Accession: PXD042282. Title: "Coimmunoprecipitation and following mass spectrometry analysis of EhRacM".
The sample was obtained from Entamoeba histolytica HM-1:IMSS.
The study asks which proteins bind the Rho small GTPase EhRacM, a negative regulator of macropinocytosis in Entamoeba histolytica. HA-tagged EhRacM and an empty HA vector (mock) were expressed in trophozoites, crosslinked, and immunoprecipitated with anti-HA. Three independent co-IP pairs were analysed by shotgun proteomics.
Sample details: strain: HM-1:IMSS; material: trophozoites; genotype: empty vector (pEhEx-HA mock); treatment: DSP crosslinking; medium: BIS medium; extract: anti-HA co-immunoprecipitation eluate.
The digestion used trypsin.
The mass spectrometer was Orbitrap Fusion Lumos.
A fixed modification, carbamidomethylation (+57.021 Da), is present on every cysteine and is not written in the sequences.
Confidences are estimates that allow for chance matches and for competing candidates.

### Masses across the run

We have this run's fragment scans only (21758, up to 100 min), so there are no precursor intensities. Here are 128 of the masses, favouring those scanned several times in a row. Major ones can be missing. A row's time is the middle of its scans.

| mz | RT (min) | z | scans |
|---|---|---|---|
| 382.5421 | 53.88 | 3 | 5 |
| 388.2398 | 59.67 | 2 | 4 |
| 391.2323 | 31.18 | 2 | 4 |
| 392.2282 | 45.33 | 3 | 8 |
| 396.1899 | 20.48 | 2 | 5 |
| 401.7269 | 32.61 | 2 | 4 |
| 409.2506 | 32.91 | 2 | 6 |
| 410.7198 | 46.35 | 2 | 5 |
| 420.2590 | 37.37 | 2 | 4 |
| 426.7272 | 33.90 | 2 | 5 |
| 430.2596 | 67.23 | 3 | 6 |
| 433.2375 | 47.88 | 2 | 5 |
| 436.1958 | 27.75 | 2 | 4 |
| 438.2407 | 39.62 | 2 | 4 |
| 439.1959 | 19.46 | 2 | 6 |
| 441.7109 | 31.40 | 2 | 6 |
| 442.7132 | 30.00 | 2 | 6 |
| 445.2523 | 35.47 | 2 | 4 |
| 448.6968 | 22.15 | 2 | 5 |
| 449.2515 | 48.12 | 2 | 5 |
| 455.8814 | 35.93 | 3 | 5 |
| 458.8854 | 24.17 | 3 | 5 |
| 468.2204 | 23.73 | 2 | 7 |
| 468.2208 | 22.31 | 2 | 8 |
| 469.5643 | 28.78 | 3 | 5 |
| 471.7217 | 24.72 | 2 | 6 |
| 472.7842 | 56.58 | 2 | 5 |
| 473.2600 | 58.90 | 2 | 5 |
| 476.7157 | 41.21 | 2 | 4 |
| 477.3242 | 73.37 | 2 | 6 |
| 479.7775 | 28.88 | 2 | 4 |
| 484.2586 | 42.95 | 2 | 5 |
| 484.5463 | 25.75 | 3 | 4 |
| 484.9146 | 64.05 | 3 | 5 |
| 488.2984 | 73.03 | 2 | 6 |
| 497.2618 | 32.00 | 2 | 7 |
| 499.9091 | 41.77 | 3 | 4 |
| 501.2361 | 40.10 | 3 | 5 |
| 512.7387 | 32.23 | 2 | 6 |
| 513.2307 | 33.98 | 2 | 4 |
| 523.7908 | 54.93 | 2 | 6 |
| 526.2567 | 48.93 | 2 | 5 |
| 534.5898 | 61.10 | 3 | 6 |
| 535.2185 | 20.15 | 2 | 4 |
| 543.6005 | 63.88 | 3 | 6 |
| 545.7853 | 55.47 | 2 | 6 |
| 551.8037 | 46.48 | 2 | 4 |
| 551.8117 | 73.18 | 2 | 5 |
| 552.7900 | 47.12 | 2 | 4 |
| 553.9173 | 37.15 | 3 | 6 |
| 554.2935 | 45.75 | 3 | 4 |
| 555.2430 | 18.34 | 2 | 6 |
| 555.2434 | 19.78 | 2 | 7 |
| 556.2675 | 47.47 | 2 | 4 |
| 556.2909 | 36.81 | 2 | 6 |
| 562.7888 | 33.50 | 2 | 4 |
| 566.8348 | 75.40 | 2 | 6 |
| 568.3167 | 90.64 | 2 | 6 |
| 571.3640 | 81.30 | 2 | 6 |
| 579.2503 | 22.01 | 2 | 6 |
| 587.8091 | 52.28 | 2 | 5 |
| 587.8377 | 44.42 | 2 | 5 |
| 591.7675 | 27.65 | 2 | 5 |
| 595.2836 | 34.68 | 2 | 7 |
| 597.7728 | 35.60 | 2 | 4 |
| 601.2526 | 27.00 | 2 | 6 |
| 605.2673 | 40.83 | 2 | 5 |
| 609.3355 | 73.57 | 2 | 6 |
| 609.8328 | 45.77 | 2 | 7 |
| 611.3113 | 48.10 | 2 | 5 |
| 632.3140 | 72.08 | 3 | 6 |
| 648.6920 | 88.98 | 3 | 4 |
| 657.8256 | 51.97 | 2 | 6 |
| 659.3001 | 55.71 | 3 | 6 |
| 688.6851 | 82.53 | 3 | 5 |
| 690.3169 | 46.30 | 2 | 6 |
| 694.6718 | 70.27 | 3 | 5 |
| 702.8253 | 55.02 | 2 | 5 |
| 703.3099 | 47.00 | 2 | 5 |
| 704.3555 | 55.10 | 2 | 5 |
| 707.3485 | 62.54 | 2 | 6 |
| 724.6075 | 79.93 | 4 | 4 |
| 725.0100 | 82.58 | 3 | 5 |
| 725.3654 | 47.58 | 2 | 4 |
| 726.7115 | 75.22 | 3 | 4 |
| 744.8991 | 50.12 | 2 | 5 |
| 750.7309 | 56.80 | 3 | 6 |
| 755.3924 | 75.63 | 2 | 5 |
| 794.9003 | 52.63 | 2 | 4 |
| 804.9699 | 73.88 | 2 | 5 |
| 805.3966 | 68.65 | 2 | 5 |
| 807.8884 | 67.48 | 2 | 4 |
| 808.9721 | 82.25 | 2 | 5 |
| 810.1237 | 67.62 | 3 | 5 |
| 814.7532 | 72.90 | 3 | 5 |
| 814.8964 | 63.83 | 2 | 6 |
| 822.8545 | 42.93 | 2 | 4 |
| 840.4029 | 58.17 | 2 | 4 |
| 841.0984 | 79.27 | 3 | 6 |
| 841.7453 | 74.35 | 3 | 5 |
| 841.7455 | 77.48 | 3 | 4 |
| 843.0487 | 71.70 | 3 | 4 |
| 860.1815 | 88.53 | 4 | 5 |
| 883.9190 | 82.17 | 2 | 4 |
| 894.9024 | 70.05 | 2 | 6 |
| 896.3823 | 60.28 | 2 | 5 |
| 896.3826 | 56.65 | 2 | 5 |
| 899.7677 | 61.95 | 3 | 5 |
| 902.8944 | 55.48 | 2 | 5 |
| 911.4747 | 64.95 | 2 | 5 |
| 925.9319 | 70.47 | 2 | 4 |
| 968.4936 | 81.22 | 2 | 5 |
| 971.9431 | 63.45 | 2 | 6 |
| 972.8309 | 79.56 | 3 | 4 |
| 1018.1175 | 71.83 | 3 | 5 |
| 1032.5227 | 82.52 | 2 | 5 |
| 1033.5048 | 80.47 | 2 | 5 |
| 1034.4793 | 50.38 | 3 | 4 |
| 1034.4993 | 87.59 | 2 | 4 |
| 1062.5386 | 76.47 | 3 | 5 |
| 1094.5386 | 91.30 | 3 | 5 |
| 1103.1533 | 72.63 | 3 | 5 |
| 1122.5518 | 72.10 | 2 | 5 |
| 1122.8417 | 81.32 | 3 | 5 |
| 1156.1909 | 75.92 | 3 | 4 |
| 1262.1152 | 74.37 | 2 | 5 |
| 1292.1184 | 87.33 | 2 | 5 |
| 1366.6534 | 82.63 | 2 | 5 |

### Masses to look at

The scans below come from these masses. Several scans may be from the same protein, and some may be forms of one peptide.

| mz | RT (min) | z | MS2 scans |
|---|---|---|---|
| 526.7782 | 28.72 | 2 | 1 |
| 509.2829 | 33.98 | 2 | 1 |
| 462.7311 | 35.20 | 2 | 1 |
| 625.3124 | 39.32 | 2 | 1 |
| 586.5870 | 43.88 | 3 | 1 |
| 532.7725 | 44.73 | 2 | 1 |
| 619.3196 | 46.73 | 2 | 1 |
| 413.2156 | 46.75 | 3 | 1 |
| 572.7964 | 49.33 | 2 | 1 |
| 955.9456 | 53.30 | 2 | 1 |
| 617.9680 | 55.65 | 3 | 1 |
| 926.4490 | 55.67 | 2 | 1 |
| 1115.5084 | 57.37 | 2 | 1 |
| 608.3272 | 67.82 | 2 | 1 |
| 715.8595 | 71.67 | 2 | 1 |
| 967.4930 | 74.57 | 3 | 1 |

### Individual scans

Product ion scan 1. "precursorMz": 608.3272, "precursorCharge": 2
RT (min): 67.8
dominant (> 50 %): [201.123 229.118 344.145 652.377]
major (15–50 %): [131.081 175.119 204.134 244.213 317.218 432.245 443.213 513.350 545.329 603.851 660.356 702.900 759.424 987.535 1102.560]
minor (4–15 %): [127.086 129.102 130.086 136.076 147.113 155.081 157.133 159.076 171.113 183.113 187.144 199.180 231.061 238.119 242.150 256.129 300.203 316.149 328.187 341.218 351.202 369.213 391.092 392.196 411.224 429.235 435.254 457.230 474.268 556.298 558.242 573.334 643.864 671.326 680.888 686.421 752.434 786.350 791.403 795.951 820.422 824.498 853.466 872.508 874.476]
Ion assignments: y1 = 147.11, y2 = 204.13, y3 = 317.22, y4 = 432.25, y5 = 545.33, y6 = 660.36, y7 = 759.42, y8 = 872.51, y9 = 987.54, y10 = 1102.56, b2 = 229.12, b3 = 344.15, b4 = 457.23, b5 = 556.30, b6 = 671.33, y1-18 = 129.10, y1-17 = 130.09, a2 = 201.12, a3 = 316.15, a4 = 429.24, internal-LG = 171.11, internal-DD = 231.06, internal-DLV = 328.19, internal-DDLV = 443.21
What it could be:
1. IDDLVDIDLGK: 99%
Likely interfering peptide: GPTLIGALDSVTPPERPVDKPLR, charge 4, m/z 607.85; its peaks: b2 = 155.08, y1 = 175.12, b3 = 256.13, b4 = 369.21, y4 = 513.35, y7 = 824.50

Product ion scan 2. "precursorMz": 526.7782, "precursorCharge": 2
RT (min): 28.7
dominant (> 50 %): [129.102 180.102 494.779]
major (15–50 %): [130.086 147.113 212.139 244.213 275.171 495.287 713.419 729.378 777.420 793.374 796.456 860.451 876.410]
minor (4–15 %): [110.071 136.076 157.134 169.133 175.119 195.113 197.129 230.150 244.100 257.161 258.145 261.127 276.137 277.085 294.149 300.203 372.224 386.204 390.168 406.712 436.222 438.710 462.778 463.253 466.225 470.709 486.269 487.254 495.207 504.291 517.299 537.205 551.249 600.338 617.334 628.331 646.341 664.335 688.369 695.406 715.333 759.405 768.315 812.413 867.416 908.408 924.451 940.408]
Ion assignments: y1 = 147.11, y2 = 294.15, y4 = 436.22, y5 = 551.25, y6 = 664.34, y7 = 777.42, y8 = 924.45, b2 = 276.14, b5 = 617.33, b6 = 688.37, b7 = 759.41, y1-18 = 129.10, y1-17 = 130.09, y2-64 = 230.15, y4-64 = 372.22, y5-64 = 487.25, y6-64 = 600.34, y7-64 = 713.42, y8-64 = 860.45, b2-64 = 212.14, b7-64 = 695.41, p-64(2+) = 494.78
What it could be:
1. KM[Oxidation]LLDAAM[Oxidation]K: 99%
Likely interfering peptide: LM[Oxidation]M[Oxidation]ELEQK, charge 2, m/z 527.25; its peaks: b2 = 261.13, y2 = 275.17, y4 = 517.30, b4 = 537.21, y5 = 646.34, y6 = 793.37, y7 = 940.41

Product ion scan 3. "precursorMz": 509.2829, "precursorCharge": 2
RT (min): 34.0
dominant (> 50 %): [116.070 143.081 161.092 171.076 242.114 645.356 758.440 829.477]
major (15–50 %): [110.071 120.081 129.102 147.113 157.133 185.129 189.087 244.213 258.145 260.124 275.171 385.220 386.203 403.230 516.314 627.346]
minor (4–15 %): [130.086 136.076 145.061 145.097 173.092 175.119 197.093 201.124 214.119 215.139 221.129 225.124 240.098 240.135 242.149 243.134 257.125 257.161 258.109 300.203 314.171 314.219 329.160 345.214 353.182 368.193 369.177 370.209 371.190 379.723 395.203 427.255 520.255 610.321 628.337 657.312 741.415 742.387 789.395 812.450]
Ion assignments: y1 = 147.11, y2 = 275.17, y3 = 403.23, y4 = 516.31, y5 = 645.36, y6 = 758.44, y6(2+) = 379.72, y7 = 829.48, b2 = 189.09, b3 = 260.12, y1-18 = 129.10, y1-17 = 130.09, y2-18 = 257.16, y2-17 = 258.15, y3-18 = 385.22, y3-17 = 386.20, y5-18 = 627.35, y6-17 = 741.42, y7-17 = 812.45, b2-18 = 171.08, b3-18 = 242.11, a2 = 161.09, internal-TA-28 = 145.10, internal-AI-28 = 157.13, internal-TA = 173.09, internal-AI = 185.13, internal-IE-28 = 215.14, internal-IE-18 = 225.12, internal-LQ = 242.15, internal-IE = 243.13, internal-QQ = 257.13, internal-AIE = 314.17, internal-ELQ-18 = 353.18, internal-LQQ = 370.21, internal-ELQ = 371.19, internal-AIEL = 427.26
What it could be:
1. STAIELQQK: 99%

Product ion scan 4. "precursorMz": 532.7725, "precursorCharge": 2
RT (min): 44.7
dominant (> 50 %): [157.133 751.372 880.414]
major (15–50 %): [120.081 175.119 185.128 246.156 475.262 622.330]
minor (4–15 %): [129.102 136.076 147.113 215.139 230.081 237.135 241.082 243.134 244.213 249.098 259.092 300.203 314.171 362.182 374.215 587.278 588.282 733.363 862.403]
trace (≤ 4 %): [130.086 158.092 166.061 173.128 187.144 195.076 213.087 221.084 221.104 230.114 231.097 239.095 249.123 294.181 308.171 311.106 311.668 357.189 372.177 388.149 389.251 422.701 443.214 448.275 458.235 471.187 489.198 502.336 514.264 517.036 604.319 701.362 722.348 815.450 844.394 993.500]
Ion assignments: y1 = 175.12, y2 = 246.16, y3 = 374.22, y4 = 475.26, y5 = 622.33, y5(2+) = 311.67, y6 = 751.37, y7 = 880.41, y8 = 993.50, b2 = 185.13, b3 = 314.17, b4 = 443.21, y1-17 = 158.09, y3-17 = 357.19, y4-17 = 458.24, y5-18 = 604.32, y6-18 = 733.36, y7-18 = 862.40, a2 = 157.13, internal-LE-28 = 215.14, internal-TQ = 230.11, internal-EE-28 = 231.10, internal-EE-18 = 241.08, internal-LE = 243.13, internal-FT = 249.12, internal-EE = 259.09, internal-LEE = 372.18, imm. F = 120.08
What it could be:
1. ALEEFTQAR: 99%

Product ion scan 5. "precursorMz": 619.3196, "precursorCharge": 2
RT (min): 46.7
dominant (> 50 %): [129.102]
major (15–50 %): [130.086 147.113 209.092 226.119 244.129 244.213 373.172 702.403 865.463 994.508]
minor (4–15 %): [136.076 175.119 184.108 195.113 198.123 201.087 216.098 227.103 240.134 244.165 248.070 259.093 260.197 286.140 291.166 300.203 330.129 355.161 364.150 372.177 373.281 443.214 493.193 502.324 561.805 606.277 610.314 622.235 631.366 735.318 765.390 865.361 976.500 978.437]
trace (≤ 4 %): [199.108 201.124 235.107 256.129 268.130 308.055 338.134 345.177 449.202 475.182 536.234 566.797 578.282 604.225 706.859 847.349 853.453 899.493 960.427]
Ion assignments: y1 = 147.11, y2 = 260.20, y3 = 373.28, y4 = 502.32, y5 = 631.37, y6 = 702.40, y7 = 865.46, y8 = 994.51, y9(2+) = 561.81, b2 = 244.13, b3 = 373.17, b4 = 536.23, b7 = 865.36, b8 = 978.44, y1-18 = 129.10, y1-17 = 130.09, y8-18 = 976.50, b2-18 = 226.12, b2-17 = 227.10, b3-18 = 355.16, b7-18 = 847.35, b8-18 = 960.43, a3 = 345.18, p-18(2+) = 610.31, internal-AE = 201.09, internal-YA = 235.11, internal-EE = 259.09, internal-AEE = 330.13, internal-EYA = 364.15, internal-EEL = 372.18, internal-AEEL = 443.21, internal-EYAE = 493.19, imm. Y = 136.08
What it could be:
1. DKEYAEELIK: 99%

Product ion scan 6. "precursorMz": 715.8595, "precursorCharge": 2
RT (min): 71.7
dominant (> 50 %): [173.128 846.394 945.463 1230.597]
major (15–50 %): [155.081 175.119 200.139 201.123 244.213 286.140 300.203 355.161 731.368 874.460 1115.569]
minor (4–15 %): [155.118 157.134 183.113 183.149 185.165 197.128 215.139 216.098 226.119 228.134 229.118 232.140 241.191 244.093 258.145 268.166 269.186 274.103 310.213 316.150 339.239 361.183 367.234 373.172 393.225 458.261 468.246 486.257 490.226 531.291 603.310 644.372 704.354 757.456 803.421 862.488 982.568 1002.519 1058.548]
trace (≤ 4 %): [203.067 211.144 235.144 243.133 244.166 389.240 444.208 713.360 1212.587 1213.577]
Ion assignments: y1 = 175.12, y2 = 232.14, y3 = 361.18, y4 = 490.23, y5 = 603.31, y6 = 731.37, y7 = 846.39, y8 = 945.46, y9 = 1058.55, y10 = 1115.57, y11 = 1230.60, b2 = 201.12, b3 = 316.15, b4 = 373.17, b5 = 486.26, y6-18 = 713.36, y11-18 = 1212.59, y11-17 = 1213.58, b2-18 = 183.11, b4-18 = 355.16, b5-18 = 468.25, a2 = 173.13, a5 = 458.26, internal-LE-28 = 215.14, internal-DQ-28 = 216.10, internal-ID = 229.12, internal-LE = 243.13, internal-DQ = 244.09, internal-IDG = 286.14
What it could be:
1. SIDGLVDQLEEGR: 99%

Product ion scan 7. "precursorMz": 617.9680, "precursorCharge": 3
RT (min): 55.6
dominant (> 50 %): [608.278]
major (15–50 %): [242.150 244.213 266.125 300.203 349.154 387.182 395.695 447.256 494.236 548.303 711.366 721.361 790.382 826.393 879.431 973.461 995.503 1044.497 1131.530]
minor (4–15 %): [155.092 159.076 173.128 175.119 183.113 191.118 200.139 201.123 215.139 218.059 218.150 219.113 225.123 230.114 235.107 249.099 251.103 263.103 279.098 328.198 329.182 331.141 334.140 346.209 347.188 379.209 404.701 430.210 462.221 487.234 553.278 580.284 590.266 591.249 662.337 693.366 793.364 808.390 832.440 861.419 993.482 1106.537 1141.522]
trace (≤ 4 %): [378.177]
Ion assignments: y2 = 218.15, y3 = 346.21, y4 = 447.26, y5 = 548.30, y6 = 711.37, y7 = 826.39, y8 = 973.46, y8(2+) = 487.23, y9 = 1044.50, y10 = 1131.53, b2 = 266.13, b3 = 379.21, b4 = 494.24, b5 = 608.28, b6 = 721.36, b7 = 808.39, b7(2+) = 404.70, b8 = 879.43, b10 = 1141.52, y2-18 = 200.14, y2-17 = 201.12, y3-18 = 328.20, y3-17 = 329.18, b2-17 = 249.10, b5-18 = 590.27, b5-17 = 591.25, b7-18 = 790.38, b7-18(2+) = 395.70, b8-18 = 861.42, a5 = 580.28, a6 = 693.37, internal-SA = 159.08, internal-AF-28 = 191.12, internal-AF = 219.11, internal-TQ = 230.11, internal-FD-28 = 235.11, internal-DY-28 = 251.10, internal-FD = 263.10, internal-DY = 279.10, internal-AFD = 334.14
What it could be:
1. HQLDNISAFDYTTQAK: 99%
Likely interfering peptide: IQYGLSIAEDK, charge 2, m/z 618.83; its peaks: b2 = 242.15, y4 = 462.22, y6 = 662.34, y8 = 832.44, y9 = 995.50

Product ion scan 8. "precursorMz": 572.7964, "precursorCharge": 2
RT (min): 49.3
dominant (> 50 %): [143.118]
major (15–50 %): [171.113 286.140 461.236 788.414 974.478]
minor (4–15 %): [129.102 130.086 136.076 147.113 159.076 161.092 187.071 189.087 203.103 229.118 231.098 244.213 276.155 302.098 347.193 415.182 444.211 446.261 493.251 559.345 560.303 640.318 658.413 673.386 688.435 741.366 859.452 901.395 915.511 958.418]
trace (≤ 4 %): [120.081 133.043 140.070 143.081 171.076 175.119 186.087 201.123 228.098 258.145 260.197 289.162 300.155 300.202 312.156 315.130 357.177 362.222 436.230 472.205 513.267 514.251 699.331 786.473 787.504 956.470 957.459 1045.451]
Ion assignments: y1 = 147.11, y2 = 276.16, y3 = 347.19, y4 = 461.24, y5 = 560.30, y6 = 673.39, y7 = 788.41, y8 = 859.45, y9 = 974.48, b2 = 171.11, b3 = 286.14, b4 = 357.18, b5 = 472.21, y1-18 = 129.10, y1-17 = 130.09, y4-17 = 444.21, y9-18 = 956.47, y9-17 = 957.46, a2 = 143.12, a3 = 258.15, internal-DA-28 = 159.08, internal-NA = 186.09, internal-DA = 187.07, internal-ID-28 = 201.12, internal-ID = 229.12, internal-IDA = 300.16, internal-DAD = 302.10, internal-NAE = 315.13, internal-IDAD = 415.18
What it could be:
1. GIDADLVNAEK: 99%
Likely interfering peptide: TSGCTFGFGGR, charge 2, m/z 573.75; its peaks: y1 = 175.12, b2 = 189.09, y3 = 289.16, y4 = 436.23, y5 = 493.25, y6 = 640.32, y7 = 741.37, y8 = 901.40, y9 = 958.42, y10 = 1045.45

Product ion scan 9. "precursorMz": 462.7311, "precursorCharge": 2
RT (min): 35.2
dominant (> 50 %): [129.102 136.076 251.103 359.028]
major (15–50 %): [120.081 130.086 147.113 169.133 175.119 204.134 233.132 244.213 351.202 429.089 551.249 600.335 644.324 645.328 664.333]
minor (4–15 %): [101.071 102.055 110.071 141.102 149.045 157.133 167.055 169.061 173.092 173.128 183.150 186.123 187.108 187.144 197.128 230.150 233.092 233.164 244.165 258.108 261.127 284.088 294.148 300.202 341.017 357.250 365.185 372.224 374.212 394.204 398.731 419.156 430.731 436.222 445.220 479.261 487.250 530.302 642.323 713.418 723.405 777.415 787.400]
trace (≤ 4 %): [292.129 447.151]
Relative to scan 2, the neutral mass is about 128.09 Da lighter. Recurring here: that scan's y1, y2, y4, y5, y6 and y7.
Ion assignments: y1 = 147.11, y2 = 294.15, y3 = 365.19, y4 = 436.22, y5 = 551.25, y6 = 664.33, y7 = 777.42, b2 = 261.13, b3 = 374.21, y1-18 = 129.10, y1-17 = 130.09, y2-64 = 230.15, y4-64 = 372.22, y5-64 = 487.25, y6-64 = 600.34, y7-64 = 713.42, b2-64 = 197.13, a2 = 233.13, p-64(2+) = 430.73, internal-DAA = 258.11
What it could be:
1. M[Oxidation]LLDAAM[Oxidation]K: 99%

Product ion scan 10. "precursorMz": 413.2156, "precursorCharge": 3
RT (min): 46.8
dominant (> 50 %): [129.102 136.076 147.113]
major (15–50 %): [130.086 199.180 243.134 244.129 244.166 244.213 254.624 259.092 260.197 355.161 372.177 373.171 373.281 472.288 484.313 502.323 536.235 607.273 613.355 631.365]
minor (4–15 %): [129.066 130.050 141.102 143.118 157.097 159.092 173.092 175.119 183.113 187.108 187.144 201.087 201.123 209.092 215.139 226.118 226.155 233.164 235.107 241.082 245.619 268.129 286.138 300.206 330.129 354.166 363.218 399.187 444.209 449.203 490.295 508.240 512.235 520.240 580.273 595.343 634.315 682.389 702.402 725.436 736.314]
Same neutral mass as scan 5, at another charge and at about the same time. Shared peaks include that scan's b3, b4, y1, y2, y3, y4, y5 and y6.
Ion assignments: y1 = 147.11, y2 = 260.20, y3 = 373.28, y3(2+) = 187.14, y4 = 502.32, y5 = 631.37, y6 = 702.40, b2 = 244.13, b3 = 373.17, b4 = 536.24, b5 = 607.27, b6 = 736.31, y1-18 = 129.10, y1-17 = 130.09, y4-18 = 484.31, y5-18 = 613.36, b2-18 = 226.12, b3-18 = 355.16, a4 = 508.24, internal-AE-28 = 173.09, internal-AE = 201.09, internal-EL-28 = 215.14, internal-YA = 235.11, internal-EE-18 = 241.08, internal-EL = 243.13, internal-EE = 259.09, internal-AEE = 330.13, internal-EEL-18 = 354.17, internal-EEL = 372.18, imm. Y = 136.08
What it could be:
1. DKEYAEELIK: 99%

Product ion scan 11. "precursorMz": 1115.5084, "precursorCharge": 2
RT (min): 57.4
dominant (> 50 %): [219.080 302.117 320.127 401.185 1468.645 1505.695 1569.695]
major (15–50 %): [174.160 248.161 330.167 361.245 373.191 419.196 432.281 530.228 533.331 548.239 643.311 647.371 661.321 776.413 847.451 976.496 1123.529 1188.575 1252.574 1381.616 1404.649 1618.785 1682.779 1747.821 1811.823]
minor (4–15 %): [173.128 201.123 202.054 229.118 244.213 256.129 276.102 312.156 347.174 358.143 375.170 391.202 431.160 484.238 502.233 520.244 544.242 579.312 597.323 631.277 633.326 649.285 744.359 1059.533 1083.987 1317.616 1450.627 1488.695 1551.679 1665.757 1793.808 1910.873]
Ion assignments: y2 = 248.16, y3 = 361.25, y4 = 432.28, y5 = 533.33, y6 = 647.37, y7 = 776.41, y8 = 847.45, y9 = 976.50, y10 = 1123.53, y11 = 1252.57, y12 = 1381.62, y13 = 1468.65, y14 = 1569.70, y15 = 1682.78, y16 = 1811.82, b2 = 219.08, b3 = 320.13, b4 = 419.20, b5 = 548.24, b6 = 661.32, y10-64 = 1059.53, y11-64 = 1188.58, y12-64 = 1317.62, y13-64 = 1404.65, y13-18 = 1450.63, y14-64 = 1505.70, y14-18 = 1551.68, y15-64 = 1618.79, y15-17 = 1665.76, y16-64 = 1747.82, y16-18 = 1793.81, b3-64 = 256.13, b3-18 = 302.12, b4-18 = 401.19, b5-64 = 484.24, b5-18 = 530.23, b6-64 = 597.32, b6-18 = 643.31, b7-18 = 744.36, a4 = 391.20, a5 = 520.24, a6 = 633.33, internal-TV-28 = 173.13, internal-TV = 201.12, internal-VE = 229.12, internal-TVE-18 = 312.16, internal-TVE = 330.17
What it could be:
1. AM[Oxidation]TVEITSEEM[Oxidation]EAENTALTK: 99%

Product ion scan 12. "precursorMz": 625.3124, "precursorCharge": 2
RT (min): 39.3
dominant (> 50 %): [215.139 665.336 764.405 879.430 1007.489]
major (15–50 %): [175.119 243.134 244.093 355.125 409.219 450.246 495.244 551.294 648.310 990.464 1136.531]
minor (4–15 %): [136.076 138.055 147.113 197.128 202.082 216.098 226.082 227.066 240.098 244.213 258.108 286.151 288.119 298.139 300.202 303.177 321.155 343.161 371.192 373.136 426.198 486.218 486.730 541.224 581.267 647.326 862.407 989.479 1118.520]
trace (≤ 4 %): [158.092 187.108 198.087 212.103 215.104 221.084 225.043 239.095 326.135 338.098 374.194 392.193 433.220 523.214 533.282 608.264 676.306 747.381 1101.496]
Ion assignments: y1 = 175.12, y2 = 303.18, y3 = 450.25, y4 = 551.29, y5 = 665.34, y6 = 764.41, y7 = 879.43, y8 = 1007.49, y9 = 1136.53, b2 = 243.13, b3 = 371.19, b4 = 486.22, y1-17 = 158.09, y2-17 = 286.15, y3-17 = 433.22, y4-18 = 533.28, y5-18 = 647.33, y5-17 = 648.31, y6-17 = 747.38, y6-17(2+) = 374.19, y7-17 = 862.41, y8-18 = 989.48, y8-17 = 990.46, y8-18(2+) = 495.24, y9-18 = 1118.52, a2 = 215.14, internal-DV-28 = 187.11, internal-NT-18 = 198.09, internal-DV = 215.10, internal-NT = 216.10, internal-EQ-18 = 240.10, internal-QD = 244.09, internal-EQ = 258.11, internal-QDV = 343.16, internal-EQD-18 = 355.13, internal-EQD = 373.14
What it could be:
1. LEQDVNTFQR: 99%

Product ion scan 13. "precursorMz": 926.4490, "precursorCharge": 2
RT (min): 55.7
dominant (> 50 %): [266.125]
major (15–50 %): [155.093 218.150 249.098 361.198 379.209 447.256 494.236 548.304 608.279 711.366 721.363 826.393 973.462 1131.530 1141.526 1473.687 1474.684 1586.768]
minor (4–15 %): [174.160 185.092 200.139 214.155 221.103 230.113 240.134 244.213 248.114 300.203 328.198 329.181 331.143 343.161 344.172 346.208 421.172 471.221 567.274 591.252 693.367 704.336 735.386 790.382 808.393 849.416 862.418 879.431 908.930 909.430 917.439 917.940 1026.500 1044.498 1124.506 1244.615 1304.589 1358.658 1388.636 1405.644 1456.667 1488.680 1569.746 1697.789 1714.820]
Same neutral mass as scan 7, at another charge and at about the same time. Shared peaks include that scan's y3, y4, y5, y6, y7, y8, y9 and y10.
Ion assignments: y2 = 218.15, y3 = 346.21, y4 = 447.26, y5 = 548.30, y6 = 711.37, y7 = 826.39, y8 = 973.46, y9 = 1044.50, y10 = 1131.53, y11 = 1244.62, y12 = 1358.66, y13 = 1473.69, y14 = 1586.77, y15 = 1714.82, b2 = 266.13, b3 = 379.21, b4 = 494.24, b5 = 608.28, b6 = 721.36, b7 = 808.39, b8 = 879.43, b9 = 1026.50, b10 = 1141.53, b11 = 1304.59, b12 = 1405.64, y2-18 = 200.14, y3-18 = 328.20, y3-17 = 329.18, y13-17 = 1456.67, y14-17 = 1569.75, y15-17 = 1697.79, b2-18 = 248.11, b2-17 = 249.10, b3-18 = 361.20, b5-17 = 591.25, b6-17 = 704.34, b7-18 = 790.38, b10-17 = 1124.51, b13-18 = 1488.68, a6 = 693.37, p-18(2+) = 917.44, p-17(2+) = 917.94, internal-TQ = 230.11, internal-LDN = 343.16, internal-SAFD = 421.17, internal-QLDN = 471.22, y13 13C = 1474.68
What it could be:
1. HQLDNISAFDYTTQAK: 99%

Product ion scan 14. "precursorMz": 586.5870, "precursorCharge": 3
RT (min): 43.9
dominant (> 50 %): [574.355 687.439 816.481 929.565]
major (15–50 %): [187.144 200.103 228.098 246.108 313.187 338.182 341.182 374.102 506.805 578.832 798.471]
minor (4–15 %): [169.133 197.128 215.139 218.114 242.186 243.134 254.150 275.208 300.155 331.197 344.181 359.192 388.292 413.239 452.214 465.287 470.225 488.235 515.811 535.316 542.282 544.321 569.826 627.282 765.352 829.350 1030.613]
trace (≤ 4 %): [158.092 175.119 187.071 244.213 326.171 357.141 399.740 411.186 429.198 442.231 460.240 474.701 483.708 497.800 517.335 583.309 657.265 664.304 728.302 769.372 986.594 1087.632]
Ion assignments: y1 = 175.12, y2 = 338.18, y5 = 657.27, y6 = 728.30, y7 = 829.35, y8(2+) = 483.71, y11(2+) = 627.28, y1-17 = 158.09, y6-64 = 664.30, y7-64 = 765.35, y8-18(2+) = 474.70, b3-18 = 374.10
What it could be:
1. EDM[Oxidation]LSSLHTAGM[Oxidation]DYR: 90%

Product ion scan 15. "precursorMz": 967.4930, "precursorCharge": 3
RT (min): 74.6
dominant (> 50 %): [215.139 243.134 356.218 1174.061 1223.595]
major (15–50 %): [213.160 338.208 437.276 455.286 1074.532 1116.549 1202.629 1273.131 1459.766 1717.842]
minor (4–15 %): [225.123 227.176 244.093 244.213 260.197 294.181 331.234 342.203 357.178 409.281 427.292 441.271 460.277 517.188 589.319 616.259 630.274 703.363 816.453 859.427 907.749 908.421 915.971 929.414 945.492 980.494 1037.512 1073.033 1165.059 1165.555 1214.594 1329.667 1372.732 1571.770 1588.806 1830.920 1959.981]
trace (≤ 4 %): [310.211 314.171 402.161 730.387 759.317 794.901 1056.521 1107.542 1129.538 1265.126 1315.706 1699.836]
Ion assignments: y2 = 260.20, y3 = 331.23, y4 = 460.28, y5 = 589.32, y6 = 703.36, y7 = 816.45, y8 = 945.49, y9 = 1074.53, y10 = 1202.63, y11 = 1315.71, y12 = 1372.73, y13 = 1459.77, y13(2+) = 730.39, y14 = 1588.81, y14(2+) = 794.90, y15 = 1717.84, y15(2+) = 859.43, y16 = 1830.92, y16(2+) = 915.97, y17 = 1959.98, y17(2+) = 980.49, y18(2+) = 1037.51, y19(2+) = 1073.03, y20(2+) = 1116.55, y21(2+) = 1174.06, y22(2+) = 1223.60, y23(2+) = 1273.13, y24(2+) = 1329.67, b2 = 243.13, b3 = 356.22, b4 = 455.29, y9-18 = 1056.52, y14-17 = 1571.77, y15-18 = 1699.84, y20-18(2+) = 1107.54, y21-18(2+) = 1165.06, y21-17(2+) = 1165.56, y22-18(2+) = 1214.59, b2-18 = 225.12, b3-18 = 338.21, b4-18 = 437.28, a2 = 215.14, a4 = 427.29, internal-LV = 213.16, internal-IL = 227.18, internal-NE = 244.09, internal-VVD = 314.17, internal-NEL = 357.18, internal-SANE = 402.16
What it could be:
1. EILVVDSANELEESGIKEELNEEALK: 99%

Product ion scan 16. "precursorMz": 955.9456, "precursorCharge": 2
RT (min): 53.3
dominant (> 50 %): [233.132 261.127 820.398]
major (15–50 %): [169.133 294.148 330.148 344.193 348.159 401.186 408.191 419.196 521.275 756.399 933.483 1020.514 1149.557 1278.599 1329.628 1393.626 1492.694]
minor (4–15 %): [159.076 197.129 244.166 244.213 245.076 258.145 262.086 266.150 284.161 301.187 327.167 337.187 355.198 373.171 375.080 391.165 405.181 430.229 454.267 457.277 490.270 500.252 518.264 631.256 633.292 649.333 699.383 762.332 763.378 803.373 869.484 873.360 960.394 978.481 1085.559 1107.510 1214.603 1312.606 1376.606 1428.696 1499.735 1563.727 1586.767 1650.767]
Ion assignments: y2 = 294.15, y3 = 408.19, y4 = 521.28, y5 = 649.33, y6 = 763.38, y7 = 820.40, y8 = 933.48, y9 = 1020.51, y10 = 1149.56, y11 = 1278.60, y12 = 1393.63, y13 = 1492.69, y14 = 1563.73, y15 = 1650.77, b2 = 261.13, b3 = 348.16, b4 = 419.20, b5 = 518.26, b6 = 633.29, b7 = 762.33, y3-64 = 344.19, y3-17 = 391.17, y4-64 = 457.28, y6-64 = 699.38, y7-64 = 756.40, y7-17 = 803.37, y8-64 = 869.48, y10-64 = 1085.56, y11-64 = 1214.60, y12-64 = 1329.63, y12-17 = 1376.61, y13-64 = 1428.70, y14-64 = 1499.74, y15-64 = 1586.77, b2-64 = 197.13, b3-64 = 284.16, b3-18 = 330.15, b4-64 = 355.20, b4-18 = 401.19, b5-64 = 454.27, b5-18 = 500.25, b8-18 = 873.36, b9-18 = 960.39, a2 = 233.13, a5 = 490.27, internal-SA = 159.08, internal-DE = 245.08, internal-SAV = 258.15, internal-NM[Oxidation] = 262.09, internal-SAVD = 373.17
What it could be:
1. M[Oxidation]LSAVDEESIGNQINM[Oxidation]K: 99%

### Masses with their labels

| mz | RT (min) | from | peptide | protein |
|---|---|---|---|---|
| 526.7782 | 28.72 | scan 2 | KM[Oxidation]LLDAAM[Oxidation]K | Filopodin, putative (C4M9P2) |
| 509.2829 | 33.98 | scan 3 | STAIELQQK | Filopodin, putative (C4M9P2) |
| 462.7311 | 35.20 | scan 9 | M[Oxidation]LLDAAM[Oxidation]K | Filopodin, putative (C4M9P2) |
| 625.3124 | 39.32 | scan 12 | LEQDVNTFQR | Filopodin, putative (C4M9P2) |
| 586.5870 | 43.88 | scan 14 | EDM[Oxidation]LSSLHTAGM[Oxidation]DYR | Filopodin, putative (C4M9P2) |
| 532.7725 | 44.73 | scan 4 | ALEEFTQAR | Filopodin, putative (C4M9P2) |
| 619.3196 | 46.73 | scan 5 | DKEYAEELIK | Filopodin, putative (C4M9P2) |
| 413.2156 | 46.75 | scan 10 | DKEYAEELIK | Filopodin, putative (C4M9P2) |
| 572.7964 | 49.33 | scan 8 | GIDADLVNAEK | Filopodin, putative (C4M9P2) |
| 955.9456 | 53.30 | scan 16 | M[Oxidation]LSAVDEESIGNQINM[Oxidation]K | Filopodin, putative (C4M9P2) |
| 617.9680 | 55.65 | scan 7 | HQLDNISAFDYTTQAK | Filopodin, putative (C4M9P2) |
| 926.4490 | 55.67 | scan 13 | HQLDNISAFDYTTQAK | Filopodin, putative (C4M9P2) |
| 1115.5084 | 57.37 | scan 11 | AM[Oxidation]TVEITSEEM[Oxidation]EAENTALTK | Filopodin, putative (C4M9P2) |
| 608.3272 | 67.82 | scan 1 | IDDLVDIDLGK | Filopodin, putative (C4M9P2) |
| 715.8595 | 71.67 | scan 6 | SIDGLVDQLEEGR | Filopodin, putative (C4M9P2) |
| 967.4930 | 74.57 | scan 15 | EILVVDSANELEESGIKEELNEEALK | Filopodin, putative (C4M9P2) |

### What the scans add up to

- Scans 1, 2, 3, 4, 5, 6, 7, 8, 9, 10, 11, 12, 13, 14, 15 and 16: 14 peptides of Filopodin, putative (EHI_080740, C4M9P2). These scans cover residues 888-900, 917-941, 950-1000, 1029-1037, 1045-1072, 1080-1110, 1191-1200 and 1207-1215 of its 1356 residues.